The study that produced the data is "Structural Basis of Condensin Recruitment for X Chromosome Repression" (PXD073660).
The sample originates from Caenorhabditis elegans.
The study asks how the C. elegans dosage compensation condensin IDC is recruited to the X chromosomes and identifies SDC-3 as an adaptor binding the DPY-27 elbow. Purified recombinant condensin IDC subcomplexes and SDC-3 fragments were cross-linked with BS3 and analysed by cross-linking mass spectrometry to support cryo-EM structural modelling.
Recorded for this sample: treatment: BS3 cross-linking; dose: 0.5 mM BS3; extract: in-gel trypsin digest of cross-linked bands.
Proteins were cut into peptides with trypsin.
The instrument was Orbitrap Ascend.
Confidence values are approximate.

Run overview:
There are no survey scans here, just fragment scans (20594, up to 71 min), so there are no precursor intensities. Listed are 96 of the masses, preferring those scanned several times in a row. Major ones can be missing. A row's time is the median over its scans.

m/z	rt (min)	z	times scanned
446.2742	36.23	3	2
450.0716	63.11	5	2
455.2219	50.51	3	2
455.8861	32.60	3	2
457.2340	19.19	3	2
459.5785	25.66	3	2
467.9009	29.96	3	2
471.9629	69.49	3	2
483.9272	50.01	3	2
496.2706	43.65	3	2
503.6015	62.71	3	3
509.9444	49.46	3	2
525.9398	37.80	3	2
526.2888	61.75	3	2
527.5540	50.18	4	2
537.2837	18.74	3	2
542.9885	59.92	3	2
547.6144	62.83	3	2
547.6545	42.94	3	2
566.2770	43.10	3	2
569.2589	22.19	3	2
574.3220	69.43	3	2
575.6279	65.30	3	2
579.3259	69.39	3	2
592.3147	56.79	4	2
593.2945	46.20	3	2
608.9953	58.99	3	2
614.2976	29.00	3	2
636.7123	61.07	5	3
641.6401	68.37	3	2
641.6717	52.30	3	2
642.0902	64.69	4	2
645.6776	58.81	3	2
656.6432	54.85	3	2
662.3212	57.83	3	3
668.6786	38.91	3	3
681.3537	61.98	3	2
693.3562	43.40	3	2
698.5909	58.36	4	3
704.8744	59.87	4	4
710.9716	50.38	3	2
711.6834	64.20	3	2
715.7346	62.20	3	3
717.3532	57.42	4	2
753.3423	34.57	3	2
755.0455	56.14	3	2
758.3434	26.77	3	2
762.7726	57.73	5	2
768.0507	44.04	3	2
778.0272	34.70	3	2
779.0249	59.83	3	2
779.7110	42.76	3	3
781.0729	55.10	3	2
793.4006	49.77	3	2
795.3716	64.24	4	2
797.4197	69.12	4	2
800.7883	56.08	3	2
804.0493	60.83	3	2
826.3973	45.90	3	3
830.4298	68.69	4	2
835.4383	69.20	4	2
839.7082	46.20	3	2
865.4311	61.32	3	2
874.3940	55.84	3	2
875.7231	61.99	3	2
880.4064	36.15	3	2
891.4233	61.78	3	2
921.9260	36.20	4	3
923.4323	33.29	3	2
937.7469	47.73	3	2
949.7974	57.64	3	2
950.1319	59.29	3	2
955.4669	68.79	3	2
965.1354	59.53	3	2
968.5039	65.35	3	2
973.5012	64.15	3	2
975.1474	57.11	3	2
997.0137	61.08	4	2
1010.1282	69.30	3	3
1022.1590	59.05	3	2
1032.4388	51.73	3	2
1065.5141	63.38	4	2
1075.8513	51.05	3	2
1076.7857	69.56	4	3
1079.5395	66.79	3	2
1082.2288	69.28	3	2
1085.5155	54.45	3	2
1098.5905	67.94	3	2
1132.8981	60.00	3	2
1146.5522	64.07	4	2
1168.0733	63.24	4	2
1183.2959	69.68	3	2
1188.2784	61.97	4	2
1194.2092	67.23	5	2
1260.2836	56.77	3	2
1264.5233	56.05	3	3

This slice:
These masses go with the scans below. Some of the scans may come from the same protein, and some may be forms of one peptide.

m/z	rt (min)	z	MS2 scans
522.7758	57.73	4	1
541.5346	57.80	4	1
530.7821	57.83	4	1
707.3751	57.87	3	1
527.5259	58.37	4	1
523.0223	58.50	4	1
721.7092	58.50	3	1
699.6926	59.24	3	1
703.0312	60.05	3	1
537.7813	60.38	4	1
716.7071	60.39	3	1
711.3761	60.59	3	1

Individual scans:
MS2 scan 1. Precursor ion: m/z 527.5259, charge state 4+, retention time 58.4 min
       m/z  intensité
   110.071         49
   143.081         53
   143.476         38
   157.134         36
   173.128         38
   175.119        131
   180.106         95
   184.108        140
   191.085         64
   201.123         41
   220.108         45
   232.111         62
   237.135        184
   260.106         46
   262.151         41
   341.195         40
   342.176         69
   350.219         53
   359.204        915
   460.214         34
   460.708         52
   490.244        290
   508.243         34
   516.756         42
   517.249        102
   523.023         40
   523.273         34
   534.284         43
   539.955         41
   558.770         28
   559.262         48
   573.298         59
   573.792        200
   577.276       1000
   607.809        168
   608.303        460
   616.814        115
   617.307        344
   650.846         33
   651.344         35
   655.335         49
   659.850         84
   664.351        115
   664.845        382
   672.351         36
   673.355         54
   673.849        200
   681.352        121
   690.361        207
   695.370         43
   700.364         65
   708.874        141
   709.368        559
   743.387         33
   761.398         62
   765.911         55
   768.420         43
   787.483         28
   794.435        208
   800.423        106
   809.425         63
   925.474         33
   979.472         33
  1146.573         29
ID: VHIN[Deamidated]GC[Carbamidomethyl]HTLLSLALSMPSR [highly likely]
From: Condensin complex subunit dpy-26 (dpy-26, G5EGE9)
Ion assignments: y1 (175.119) | y2 (262.151) | y3 (359.204) | y3(2+) (180.106) | y4 (490.244) | y5 (577.276) | y6 (690.361) | y7 (761.398) | b2 (237.135) | b3 (350.219) | b8(2+) (460.708) | b9(2+) (517.249) | b10 (1146.573) | b10(2+) (573.792) | b11(2+) (617.307) | b12(2+) (673.849) | b13(2+) (709.368) | b14(2+) (765.911) | b15(2+) (809.425) | b15(3+) (539.955) | y3-18 (341.195) | y3-17 (342.176) | y5-18 (559.262) | y6-18 (672.351) | y7-18 (743.387) | b9-18(2+) (508.243) | b11-18(2+) (608.303) | b12-18(2+) (664.845) | b13-18(2+) (700.364) | b15-18(2+) (800.423) | precursor-18(4+) (523.023) | precursor-17(4+) (523.273) | internal LS-28 (173.128) | internal LS (201.123) | imm H (110.071)

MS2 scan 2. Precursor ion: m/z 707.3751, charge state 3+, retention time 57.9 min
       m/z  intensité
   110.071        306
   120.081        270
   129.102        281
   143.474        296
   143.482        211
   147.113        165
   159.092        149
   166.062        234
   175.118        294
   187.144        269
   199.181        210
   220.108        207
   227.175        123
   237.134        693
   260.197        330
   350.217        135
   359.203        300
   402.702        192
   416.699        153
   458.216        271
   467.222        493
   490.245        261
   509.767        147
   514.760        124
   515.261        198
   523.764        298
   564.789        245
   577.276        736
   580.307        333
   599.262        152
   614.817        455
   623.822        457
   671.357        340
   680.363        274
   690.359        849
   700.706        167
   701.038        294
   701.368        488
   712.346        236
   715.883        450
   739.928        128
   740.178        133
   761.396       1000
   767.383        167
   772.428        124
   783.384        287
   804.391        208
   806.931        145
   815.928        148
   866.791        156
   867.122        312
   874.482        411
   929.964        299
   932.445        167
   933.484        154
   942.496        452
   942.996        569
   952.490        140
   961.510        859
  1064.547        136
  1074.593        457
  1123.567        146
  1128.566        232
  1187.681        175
Against scan 1, this peptide measures about 13.03 Da heavier. The peaks in common include scan 1's b2, b3, y1, y3, y4, y5, y6 and y7. Moved by the same mass, divided by the ion's charge: that scan's b8(2+) to 467.222, b9(2+) to 523.764, b10(2+) to 580.307, b11(2+) to 623.822, b12(2+) to 680.363.
ID: VHINGC[Propionamide]HTLLSLALSMPSR [more likely than not]
From: Condensin complex subunit dpy-26 (dpy-26, G5EGE9), if the peptide is right
Ion assignments: y1 (175.118) | y3 (359.203) | y4 (490.245) | y5 (577.276) | y6 (690.359) | y7 (761.396) | y8 (874.482) | y9 (961.510) | y10 (1074.593) | y11 (1187.681) | y17(2+) (942.496) | b2 (237.134) | b3 (350.217) | b7(2+) (416.699) | b8(2+) (467.222) | b9(2+) (523.764) | b10(2+) (580.307) | b11(2+) (623.822) | b12(2+) (680.363) | b13(2+) (715.883) | b14(2+) (772.428) | y17-18(2+) (933.484) | b8-18(2+) (458.216) | b9-18(2+) (514.760) | b11-18(2+) (614.817) | b12-18(2+) (671.357) | b15-18(2+) (806.931) | precursor-18(3+) (701.368) | internal LL-28 (199.181) | internal LL (227.175) | imm H (110.071) | y17(2+) iso1 (942.996)

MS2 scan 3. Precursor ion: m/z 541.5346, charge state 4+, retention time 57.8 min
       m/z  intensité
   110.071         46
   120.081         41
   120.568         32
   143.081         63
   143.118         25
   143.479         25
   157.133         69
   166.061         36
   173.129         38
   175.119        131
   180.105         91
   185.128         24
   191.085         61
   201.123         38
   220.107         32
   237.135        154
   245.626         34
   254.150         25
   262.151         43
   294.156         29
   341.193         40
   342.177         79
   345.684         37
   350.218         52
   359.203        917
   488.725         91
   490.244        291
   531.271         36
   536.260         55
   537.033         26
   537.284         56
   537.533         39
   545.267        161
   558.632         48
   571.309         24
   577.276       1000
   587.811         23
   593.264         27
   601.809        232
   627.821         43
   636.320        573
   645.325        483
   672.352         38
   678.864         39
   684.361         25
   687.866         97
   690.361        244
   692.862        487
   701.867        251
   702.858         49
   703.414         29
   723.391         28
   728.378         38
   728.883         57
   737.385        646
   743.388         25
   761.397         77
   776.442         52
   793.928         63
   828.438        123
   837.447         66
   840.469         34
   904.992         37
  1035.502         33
Relative to scan 1, the neutral mass is about 56.03 Da heavier. Recurring here: that scan's y1, y2, y3, y3(2+), y4, y5, y6 and y7. Shifted by that mass, divided by the ion's charge: that scan's b8(2+) to 488.725, b9(2+) to 545.267, b10(2+) to 601.809, b11(2+) to 645.325, b12(2+) to 701.867.
ID: VHINGC[Carbamidomethyl]H[Carbamidomethyl]TLLSLALSMPSR [more likely than not]
From: Condensin complex subunit dpy-26 (dpy-26, G5EGE9), if the peptide is right
Ion assignments: y1 (175.119) | y2 (262.151) | y3 (359.203) | y3(2+) (180.105) | y4 (490.244) | y4(2+) (245.626) | y5 (577.276) | y6 (690.361) | y6(2+) (345.684) | y7 (761.397) | b2 (237.135) | b3 (350.218) | b8(2+) (488.725) | b9(2+) (545.267) | b10(2+) (601.809) | b11(2+) (645.325) | b12(2+) (701.867) | b13(2+) (737.385) | b14(2+) (793.928) | b15(2+) (837.447) | b15(3+) (558.632) | y3-18 (341.193) | y3-17 (342.177) | y6-18 (672.352) | y7-18 (743.388) | b9-18(2+) (536.260) | b11-18(2+) (636.320) | b12-18(2+) (692.862) | b13-18(2+) (728.378) | b15-18(2+) (828.438) | precursor-18(4+) (537.033) | precursor-17(4+) (537.284) | internal LA-28 (157.133) | internal LS-28 (173.129) | internal LA (185.128) | internal LS (201.123) | imm H (110.071) | precursor-17(4+) iso1 (537.533) | b13-18(2+) iso1 (728.883)

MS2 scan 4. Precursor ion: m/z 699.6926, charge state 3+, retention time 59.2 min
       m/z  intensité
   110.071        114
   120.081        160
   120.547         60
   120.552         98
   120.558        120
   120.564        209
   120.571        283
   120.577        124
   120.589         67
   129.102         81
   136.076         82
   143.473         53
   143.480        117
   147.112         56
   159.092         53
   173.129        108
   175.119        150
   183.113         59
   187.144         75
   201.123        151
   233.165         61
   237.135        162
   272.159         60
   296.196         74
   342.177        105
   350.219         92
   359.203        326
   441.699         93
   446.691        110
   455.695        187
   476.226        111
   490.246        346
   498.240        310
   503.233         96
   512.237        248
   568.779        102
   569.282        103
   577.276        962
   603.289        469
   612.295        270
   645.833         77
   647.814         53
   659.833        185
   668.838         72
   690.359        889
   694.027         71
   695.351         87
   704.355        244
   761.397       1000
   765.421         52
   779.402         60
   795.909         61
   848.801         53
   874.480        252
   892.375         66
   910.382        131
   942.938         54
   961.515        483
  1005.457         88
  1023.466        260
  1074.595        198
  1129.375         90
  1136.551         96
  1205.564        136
Compared with scan 1, this peptide measures about 10.02 Da lighter. Recurring here: that scan's b2, b3, y1, y3, y4, y5, y6 and y7. Shifted by that mass, divided by the ion's charge: that scan's b8(2+) to 455.695, b9(2+) to 512.237, b10 to 1136.551, b10(2+) to 568.779, b11(2+) to 612.295.
ID: VHINGC[Trioxidation]HTLLSLALSMPSR [highly likely]
From: Condensin complex subunit dpy-26 (dpy-26, G5EGE9)
Ion assignments: y1 (175.119) | y3 (359.203) | y4 (490.246) | y5 (577.276) | y6 (690.359) | y7 (761.397) | y8 (874.480) | y9 (961.515) | y10 (1074.595) | b2 (237.135) | b3 (350.219) | b8 (910.382) | b8(2+) (455.695) | b9 (1023.466) | b9(2+) (512.237) | b10 (1136.551) | b10(2+) (568.779) | b11(2+) (612.295) | b12(2+) (668.838) | b13(2+) (704.355) | y3-17 (342.177) | b8-18 (892.375) | b8-18(2+) (446.691) | b9-18 (1005.457) | b9-18(2+) (503.233) | b11-18 (1205.564) | b11-18(2+) (603.289) | b12-18(2+) (659.833) | b13-18(2+) (695.351) | internal LS-28 (173.129) | internal LS-18 (183.113) | internal LS (201.123) | internal SLA (272.159) | imm H (110.071) | b10(2+) iso1 (569.282)

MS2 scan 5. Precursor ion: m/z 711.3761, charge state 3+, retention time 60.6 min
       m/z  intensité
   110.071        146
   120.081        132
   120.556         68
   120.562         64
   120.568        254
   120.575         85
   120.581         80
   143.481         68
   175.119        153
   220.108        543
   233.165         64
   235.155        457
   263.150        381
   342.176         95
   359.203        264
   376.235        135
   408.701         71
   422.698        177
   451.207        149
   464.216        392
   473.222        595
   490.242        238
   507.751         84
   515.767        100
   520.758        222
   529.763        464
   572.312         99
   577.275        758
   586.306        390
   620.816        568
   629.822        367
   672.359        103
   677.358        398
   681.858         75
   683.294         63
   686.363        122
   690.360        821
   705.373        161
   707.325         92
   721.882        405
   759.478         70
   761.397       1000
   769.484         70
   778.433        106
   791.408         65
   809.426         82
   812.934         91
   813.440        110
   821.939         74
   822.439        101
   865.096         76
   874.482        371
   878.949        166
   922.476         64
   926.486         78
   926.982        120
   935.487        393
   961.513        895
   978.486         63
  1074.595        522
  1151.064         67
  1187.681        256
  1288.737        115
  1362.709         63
Compared with scan 1, this peptide measures about 25.03 Da heavier. Recurring here: scan 1's y1, y3, y4, y5, y6 and y7. Moved by the same mass, divided by the ion's charge: scan 1's b8(2+) to 473.222, b9(2+) to 529.763, b10(2+) to 586.306, b11(2+) to 629.822, b12(2+) to 686.363.
ID: [Delta:H(2)C(2)]-VHINGC[Carbamidomethyl]HTLLSLALSMPSR [highly likely]
From: Condensin complex subunit dpy-26 (dpy-26, G5EGE9)
Ion assignments: y1 (175.119) | y3 (359.203) | y4 (490.242) | y5 (577.275) | y6 (690.360) | y7 (761.397) | y8 (874.482) | y9 (961.513) | y10 (1074.595) | y11 (1187.681) | y12 (1288.737) | y16(2+) (878.949) | y17(2+) (935.487) | b2 (263.150) | b3 (376.235) | b6 (707.325) | b7(2+) (422.698) | b8(2+) (473.222) | b9(2+) (529.763) | b10(2+) (586.306) | b11(2+) (629.822) | b12(2+) (686.363) | b13(2+) (721.882) | b15(2+) (821.939) | y3-17 (342.176) | y17-18(2+) (926.486) | b8-18(2+) (464.216) | b9-18(2+) (520.758) | b11-18(2+) (620.816) | b12-18(2+) (677.358) | b15-18(2+) (812.934) | b17-18(2+) (926.982) | a2 (235.155) | precursor-18(3+) (705.373) | imm H (110.071) | b15-18(2+) iso1 (813.440) | b15(2+) iso1 (822.439)

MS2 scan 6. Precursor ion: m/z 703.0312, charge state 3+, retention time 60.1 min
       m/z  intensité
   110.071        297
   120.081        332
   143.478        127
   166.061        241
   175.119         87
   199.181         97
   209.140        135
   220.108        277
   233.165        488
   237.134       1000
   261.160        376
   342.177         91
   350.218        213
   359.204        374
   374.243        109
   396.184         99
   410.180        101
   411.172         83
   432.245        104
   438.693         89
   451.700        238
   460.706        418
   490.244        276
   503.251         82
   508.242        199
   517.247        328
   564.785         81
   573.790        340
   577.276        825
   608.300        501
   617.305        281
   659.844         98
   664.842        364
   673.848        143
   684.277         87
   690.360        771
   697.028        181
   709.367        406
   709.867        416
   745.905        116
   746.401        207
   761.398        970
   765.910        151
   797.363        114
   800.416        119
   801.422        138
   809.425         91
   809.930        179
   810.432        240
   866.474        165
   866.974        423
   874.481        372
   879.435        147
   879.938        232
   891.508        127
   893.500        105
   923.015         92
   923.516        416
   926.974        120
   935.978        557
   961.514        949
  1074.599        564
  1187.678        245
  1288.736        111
The same neutral mass as scan 1, in a different charge state, but 2 min later. Shared peaks include that scan's b14(2+), b15(2+), y1, y3, y4, y5, y6 and y7.
ID: VHIN[Deamidated]GC[Carbamidomethyl]HTLLSLALSMPSR [highly likely]
From: Condensin complex subunit dpy-26 (dpy-26, G5EGE9)
Ion assignments: y1 (175.119) | y3 (359.204) | y4 (490.244) | y5 (577.276) | y6 (690.360) | y7 (761.398) | y8 (874.481) | y9 (961.514) | y10 (1074.599) | y11 (1187.678) | y12 (1288.736) | y16(2+) (879.435) | y17(2+) (935.978) | b2 (237.134) | b3 (350.218) | b7(2+) (410.180) | b8(2+) (460.706) | b9(2+) (517.247) | b10(2+) (573.790) | b11(2+) (617.305) | b12(2+) (673.848) | b13(2+) (709.367) | b14(2+) (765.910) | b15(2+) (809.425) | y3-17 (342.177) | y17-18(2+) (926.974) | b8-18(2+) (451.700) | b9-18(2+) (508.242) | b10-18(2+) (564.785) | b11-18(2+) (608.300) | b12-18(2+) (664.842) | b15-18(2+) (800.416) | a2 (209.140) | precursor-18(3+) (697.028) | imm H (110.071) | b13(2+) iso1 (709.867) | y16(2+) iso1 (879.938)

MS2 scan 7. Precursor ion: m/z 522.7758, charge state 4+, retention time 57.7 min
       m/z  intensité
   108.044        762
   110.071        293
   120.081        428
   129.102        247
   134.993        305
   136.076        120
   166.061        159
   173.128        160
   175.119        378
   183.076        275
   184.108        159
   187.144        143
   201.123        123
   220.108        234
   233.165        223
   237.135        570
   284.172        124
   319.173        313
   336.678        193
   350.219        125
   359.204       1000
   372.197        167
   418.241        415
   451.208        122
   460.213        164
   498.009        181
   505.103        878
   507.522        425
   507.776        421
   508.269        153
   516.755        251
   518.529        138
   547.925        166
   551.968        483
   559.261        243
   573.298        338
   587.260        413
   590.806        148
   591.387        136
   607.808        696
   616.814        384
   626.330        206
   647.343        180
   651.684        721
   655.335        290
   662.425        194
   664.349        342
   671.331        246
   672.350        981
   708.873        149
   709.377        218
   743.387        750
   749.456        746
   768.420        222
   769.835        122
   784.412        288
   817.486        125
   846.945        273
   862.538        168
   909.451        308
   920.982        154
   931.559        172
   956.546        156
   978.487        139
Compared with scan 4, this peptide measures about 8.98 Da lighter. Shared peaks include scan 4's b2, b3, y1 and y3.
ID: VHINGC[Carbamidomethyl]HTLLSLALS[Dehydrated]MPSR [highly likely]
From: Condensin complex subunit dpy-26 (dpy-26, G5EGE9)
Ion assignments: y1 (175.119) | y3 (359.204) | y5 (559.261) | y6 (672.350) | y6(2+) (336.678) | y7 (743.387) | y7(2+) (372.197) | y14(2+) (784.412) | y18(4+) (498.009) | b2 (237.135) | b3 (350.219) | b8(2+) (460.213) | b9(2+) (516.755) | b10(2+) (573.298) | b11(2+) (616.814) | b13(2+) (708.873) | b8-18(2+) (451.208) | b11-18(2+) (607.808) | b12-18(2+) (664.349) | imm H (110.071) | b13(2+) iso1 (709.377)

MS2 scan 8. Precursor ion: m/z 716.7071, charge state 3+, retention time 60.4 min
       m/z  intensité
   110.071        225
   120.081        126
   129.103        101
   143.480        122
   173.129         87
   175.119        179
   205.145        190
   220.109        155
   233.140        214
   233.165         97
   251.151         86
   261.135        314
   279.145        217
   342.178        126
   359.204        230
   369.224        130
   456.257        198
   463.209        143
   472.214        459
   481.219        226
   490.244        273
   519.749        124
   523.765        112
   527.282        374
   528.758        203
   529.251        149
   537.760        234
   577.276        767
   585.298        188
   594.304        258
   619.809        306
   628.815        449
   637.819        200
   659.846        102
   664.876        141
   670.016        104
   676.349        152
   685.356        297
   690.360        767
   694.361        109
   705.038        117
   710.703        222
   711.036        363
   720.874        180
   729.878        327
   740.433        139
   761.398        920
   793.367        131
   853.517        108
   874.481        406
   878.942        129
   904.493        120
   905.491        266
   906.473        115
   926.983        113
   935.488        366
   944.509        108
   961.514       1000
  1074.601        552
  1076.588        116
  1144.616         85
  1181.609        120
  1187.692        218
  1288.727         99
Compared with scan 5, the neutral mass is about 15.99 Da heavier. Recurring here: scan 5's y7, y8, y9, y10, y11, y12, y16(2+) and y17(2+). Shifted by that mass, divided by the ion's charge: scan 5's b2 to 279.145, b8(2+) to 481.219, b9(2+) to 537.760, b10(2+) to 594.304, b11(2+) to 637.819.
ID: [Acetyl]-VHINGC[Carbamidomethyl]HTLLSLALSMPSR [more likely than not]
From: Condensin complex subunit dpy-26 (dpy-26, G5EGE9), if the peptide is right
Ion assignments: y1 (175.119) | y3 (359.204) | y4 (490.244) | y5 (577.276) | y6 (690.360) | y7 (761.398) | y8 (874.481) | y9 (961.514) | y10 (1074.601) | y11 (1187.692) | y12 (1288.727) | y16(2+) (878.942) | y17(2+) (935.488) | b2 (279.145) | b8(2+) (481.219) | b9(2+) (537.760) | b10(2+) (594.304) | b11(2+) (637.819) | b12(2+) (694.361) | b13(2+) (729.878) | y3-17 (342.178) | b2-18 (261.135) | b8-18(2+) (472.214) | b9-18(2+) (528.758) | b9-17(2+) (529.251) | b10-18(2+) (585.298) | b11-18(2+) (628.815) | b12-18(2+) (685.356) | b13-18(2+) (720.874) | a2 (251.151) | precursor-18(3+) (710.703) | precursor-17(3+) (711.036) | imm H (110.071)

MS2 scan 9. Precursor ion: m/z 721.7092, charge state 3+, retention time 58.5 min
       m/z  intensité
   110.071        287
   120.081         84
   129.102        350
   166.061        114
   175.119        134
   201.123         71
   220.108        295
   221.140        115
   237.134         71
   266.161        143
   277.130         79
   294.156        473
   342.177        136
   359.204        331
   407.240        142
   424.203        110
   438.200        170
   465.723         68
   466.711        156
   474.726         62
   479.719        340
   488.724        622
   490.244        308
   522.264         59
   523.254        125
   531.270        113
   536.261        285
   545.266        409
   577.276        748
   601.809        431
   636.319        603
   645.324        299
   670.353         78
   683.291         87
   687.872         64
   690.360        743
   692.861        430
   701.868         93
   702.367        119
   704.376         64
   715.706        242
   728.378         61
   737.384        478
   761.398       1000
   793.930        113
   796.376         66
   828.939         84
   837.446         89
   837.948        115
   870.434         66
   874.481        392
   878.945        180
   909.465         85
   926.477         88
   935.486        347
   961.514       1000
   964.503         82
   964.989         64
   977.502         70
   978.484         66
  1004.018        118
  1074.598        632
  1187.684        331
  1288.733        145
ID: [Carbamidomethyl]-VHINGC[Carbamidomethyl]HTLLSLALSMPSR [about even]; or VH[Carbamidomethyl]INGC[Carbamidomethyl]HTLLSLALSMPSR [about even]
Too few site-determining ions to place the modification firmly.
From: Condensin complex subunit dpy-26 (dpy-26, G5EGE9)
Ion assignments, taking the likeliest candidate: y1 (175.119) | y3 (359.204) | y4 (490.244) | y5 (577.276) | y6 (690.360) | y7 (761.398) | y8 (874.481) | y9 (961.514) | y10 (1074.598) | y11 (1187.684) | y12 (1288.733) | y16(2+) (878.945) | y17(2+) (935.486) | y18(2+) (1004.018) | b2 (294.156) | b3 (407.240) | b7(2+) (438.200) | b8(2+) (488.724) | b9(2+) (545.266) | b10(2+) (601.809) | b11(2+) (645.324) | b12(2+) (701.868) | b13(2+) (737.384) | b14(2+) (793.930) | b15(2+) (837.446) | y3-17 (342.177) | y16-17(2+) (870.434) | y17-18(2+) (926.477) | b8-18(2+) (479.719) | b9-18(2+) (536.261) | b11-18(2+) (636.319) | b12-18(2+) (692.861) | b13-18(2+) (728.378) | a1 (129.102) | a2 (266.161) | precursor-18(3+) (715.706) | internal LS (201.123) | imm H (110.071) | b12(2+) iso1 (702.367) | b15(2+) iso1 (837.948)

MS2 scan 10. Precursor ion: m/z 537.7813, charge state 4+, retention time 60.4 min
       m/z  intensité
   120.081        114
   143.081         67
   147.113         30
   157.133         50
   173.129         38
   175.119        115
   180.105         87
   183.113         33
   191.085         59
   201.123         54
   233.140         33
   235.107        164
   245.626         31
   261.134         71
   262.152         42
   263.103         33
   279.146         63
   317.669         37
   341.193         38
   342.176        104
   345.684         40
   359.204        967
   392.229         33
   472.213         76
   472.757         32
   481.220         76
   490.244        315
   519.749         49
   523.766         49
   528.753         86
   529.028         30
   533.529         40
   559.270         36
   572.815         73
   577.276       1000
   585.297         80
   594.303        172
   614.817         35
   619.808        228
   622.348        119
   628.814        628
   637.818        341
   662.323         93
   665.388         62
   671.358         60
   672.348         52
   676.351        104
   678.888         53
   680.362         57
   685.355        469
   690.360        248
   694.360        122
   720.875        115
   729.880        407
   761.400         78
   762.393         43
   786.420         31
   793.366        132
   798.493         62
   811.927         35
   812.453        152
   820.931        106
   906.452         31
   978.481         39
Compared with scan 5, this peptide measures about 15.99 Da heavier. The peaks in common include scan 5's y1, y3, y4, y5, y6 and y7. Moved by the same mass, divided by the ion's charge: that scan's b2 to 279.146, b3 to 392.229, b8(2+) to 481.220, b10(2+) to 594.303, b11(2+) to 637.818.
ID: [Acetyl]-VHINGC[Carbamidomethyl]HTLLSLALSMPSR [highly likely]
From: Condensin complex subunit dpy-26 (dpy-26, G5EGE9)
Ion assignments: y1 (175.119) | y2 (262.152) | y3 (359.204) | y3(2+) (180.105) | y4 (490.244) | y4(2+) (245.626) | y5 (577.276) | y6 (690.360) | y6(2+) (345.684) | y7 (761.400) | b2 (279.146) | b3 (392.229) | b8(2+) (481.220) | b10(2+) (594.303) | b11(2+) (637.818) | b12(2+) (694.360) | b13(2+) (729.880) | b14(2+) (786.420) | y3-18 (341.193) | y3-17 (342.176) | y5-18 (559.270) | y6-18 (672.348) | b2-18 (261.134) | b8-18(2+) (472.213) | b9-18(2+) (528.753) | b10-18(2+) (585.297) | b11-18(2+) (628.814) | b12-18(2+) (685.355) | b13-18(2+) (720.875) | b15-18(2+) (820.931) | precursor-17(4+) (533.529) | internal LS-28 (173.129) | internal LS-18 (183.113) | internal LS (201.123)

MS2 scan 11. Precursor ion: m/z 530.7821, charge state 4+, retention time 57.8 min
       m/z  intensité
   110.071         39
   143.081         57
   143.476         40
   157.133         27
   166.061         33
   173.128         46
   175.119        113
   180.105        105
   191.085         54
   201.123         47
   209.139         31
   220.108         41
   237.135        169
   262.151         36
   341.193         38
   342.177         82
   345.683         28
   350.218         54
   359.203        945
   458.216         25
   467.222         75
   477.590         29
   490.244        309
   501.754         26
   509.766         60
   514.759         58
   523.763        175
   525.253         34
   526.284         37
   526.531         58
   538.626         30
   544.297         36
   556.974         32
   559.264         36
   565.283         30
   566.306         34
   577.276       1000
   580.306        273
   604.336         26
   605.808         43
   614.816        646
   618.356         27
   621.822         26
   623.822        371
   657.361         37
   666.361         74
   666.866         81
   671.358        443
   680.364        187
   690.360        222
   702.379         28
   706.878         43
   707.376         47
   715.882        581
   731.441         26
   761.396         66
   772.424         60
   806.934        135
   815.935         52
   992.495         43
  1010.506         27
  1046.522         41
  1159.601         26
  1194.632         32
Compared with scan 5, the neutral mass is about 12.01 Da lighter. Shared peaks include scan 5's y1, y3, y4, y5, y6 and y7. Moved by the same mass, divided by the ion's charge: scan 5's b8(2+) to 467.222, b9(2+) to 523.763, b10(2+) to 580.306, b11(2+) to 623.822, b12(2+) to 680.364.
ID: VHINGC[Propionamide]HTLLSLALSMPSR [more likely than not]
From: Condensin complex subunit dpy-26 (dpy-26, G5EGE9), if the peptide is right
Ion assignments: y1 (175.119) | y2 (262.151) | y3 (359.203) | y3(2+) (180.105) | y4 (490.244) | y5 (577.276) | y6 (690.360) | y6(2+) (345.683) | y7 (761.396) | b2 (237.135) | b3 (350.218) | b8(2+) (467.222) | b9 (1046.522) | b9(2+) (523.763) | b10 (1159.601) | b10(2+) (580.306) | b11(2+) (623.822) | b12(2+) (680.364) | b13(2+) (715.882) | b13(3+) (477.590) | b14(2+) (772.424) | b15(2+) (815.935) | b15(3+) (544.297) | y3-18 (341.193) | y3-17 (342.177) | y5-18 (559.264) | b8-18(2+) (458.216) | b9-18(2+) (514.759) | b11-18(2+) (614.816) | b12-18(2+) (671.358) | b13-18(2+) (706.878) | b15-18(2+) (806.934) | a2 (209.139) | precursor-18(4+) (526.284) | precursor-17(4+) (526.531) | precursor(3+) (707.376) | internal LS-28 (173.128) | internal LS (201.123) | imm H (110.071)

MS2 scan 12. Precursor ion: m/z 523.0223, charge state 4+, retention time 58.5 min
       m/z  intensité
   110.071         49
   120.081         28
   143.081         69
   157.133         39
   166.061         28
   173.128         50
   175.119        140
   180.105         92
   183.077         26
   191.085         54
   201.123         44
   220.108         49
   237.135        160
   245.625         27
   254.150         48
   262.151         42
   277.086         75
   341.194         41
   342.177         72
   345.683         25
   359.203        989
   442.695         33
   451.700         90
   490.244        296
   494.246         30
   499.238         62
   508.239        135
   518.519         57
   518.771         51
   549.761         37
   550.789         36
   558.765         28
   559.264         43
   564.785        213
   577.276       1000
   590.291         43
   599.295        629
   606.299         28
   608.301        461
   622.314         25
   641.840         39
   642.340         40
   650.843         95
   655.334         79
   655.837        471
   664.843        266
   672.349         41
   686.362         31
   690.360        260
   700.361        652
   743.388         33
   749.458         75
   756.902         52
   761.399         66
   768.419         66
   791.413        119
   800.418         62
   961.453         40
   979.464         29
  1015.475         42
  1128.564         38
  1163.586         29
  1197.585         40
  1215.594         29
Against scan 7, this peptide measures about 0.99 Da heavier. Recurring here: that scan's b2, y1 and y3.
ID: VHIN[Ammonia-loss]GC[Carbamidomethyl]HTLLSLALSMPSR [more likely than not]
From: Condensin complex subunit dpy-26 (dpy-26, G5EGE9), if the peptide is right
Ion assignments: y1 (175.119) | y2 (262.151) | y3 (359.203) | y3(2+) (180.105) | y4 (490.244) | y4(2+) (245.625) | y5 (577.276) | y6 (690.360) | y6(2+) (345.683) | y7 (761.399) | b2 (237.135) | b8(2+) (451.700) | b9 (1015.475) | b9(2+) (508.239) | b10 (1128.564) | b10(2+) (564.785) | b11 (1215.594) | b11(2+) (608.301) | b12(2+) (664.843) | b13(2+) (700.361) | b14(2+) (756.902) | b15(2+) (800.418) | y3-18 (341.194) | y3-17 (342.177) | y5-18 (559.264) | y6-18 (672.349) | y7-18 (743.388) | b8-18(2+) (442.695) | b9-18(2+) (499.238) | b11-18 (1197.585) | b11-18(2+) (599.295) | b12-18(2+) (655.837) | b15-18(2+) (791.413) | precursor-18(4+) (518.519) | precursor-17(4+) (518.771) | internal LS-28 (173.128) | internal LS (201.123) | imm H (110.071)

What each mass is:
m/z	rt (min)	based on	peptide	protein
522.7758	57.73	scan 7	VHINGC[Carbamidomethyl]HTLLSLALS[Dehydrated]MPSR	dpy-26
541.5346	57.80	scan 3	VHINGC[Carbamidomethyl]H[Carbamidomethyl]TLLSLALSMPSR (uncertain)	dpy-26, if the peptide is right
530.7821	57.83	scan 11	VHINGC[Propionamide]HTLLSLALSMPSR (uncertain)	dpy-26, if the peptide is right
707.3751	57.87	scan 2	VHINGC[Propionamide]HTLLSLALSMPSR (uncertain)	dpy-26, if the peptide is right
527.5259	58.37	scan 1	VHIN[Deamidated]GC[Carbamidomethyl]HTLLSLALSMPSR	dpy-26
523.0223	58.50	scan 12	VHIN[Ammonia-loss]GC[Carbamidomethyl]HTLLSLALSMPSR (uncertain)	dpy-26, if the peptide is right
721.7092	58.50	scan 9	[Carbamidomethyl]-VHINGC[Carbamidomethyl]HTLLSLALSMPSR (site uncertain)	dpy-26
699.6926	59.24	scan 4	VHINGC[Trioxidation]HTLLSLALSMPSR	dpy-26
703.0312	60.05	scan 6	VHIN[Deamidated]GC[Carbamidomethyl]HTLLSLALSMPSR	dpy-26
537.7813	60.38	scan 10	[Acetyl]-VHINGC[Carbamidomethyl]HTLLSLALSMPSR	dpy-26
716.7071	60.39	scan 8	[Acetyl]-VHINGC[Carbamidomethyl]HTLLSLALSMPSR (uncertain)	dpy-26, if the peptide is right
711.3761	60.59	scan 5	[Delta:H(2)C(2)]-VHINGC[Carbamidomethyl]HTLLSLALSMPSR	dpy-26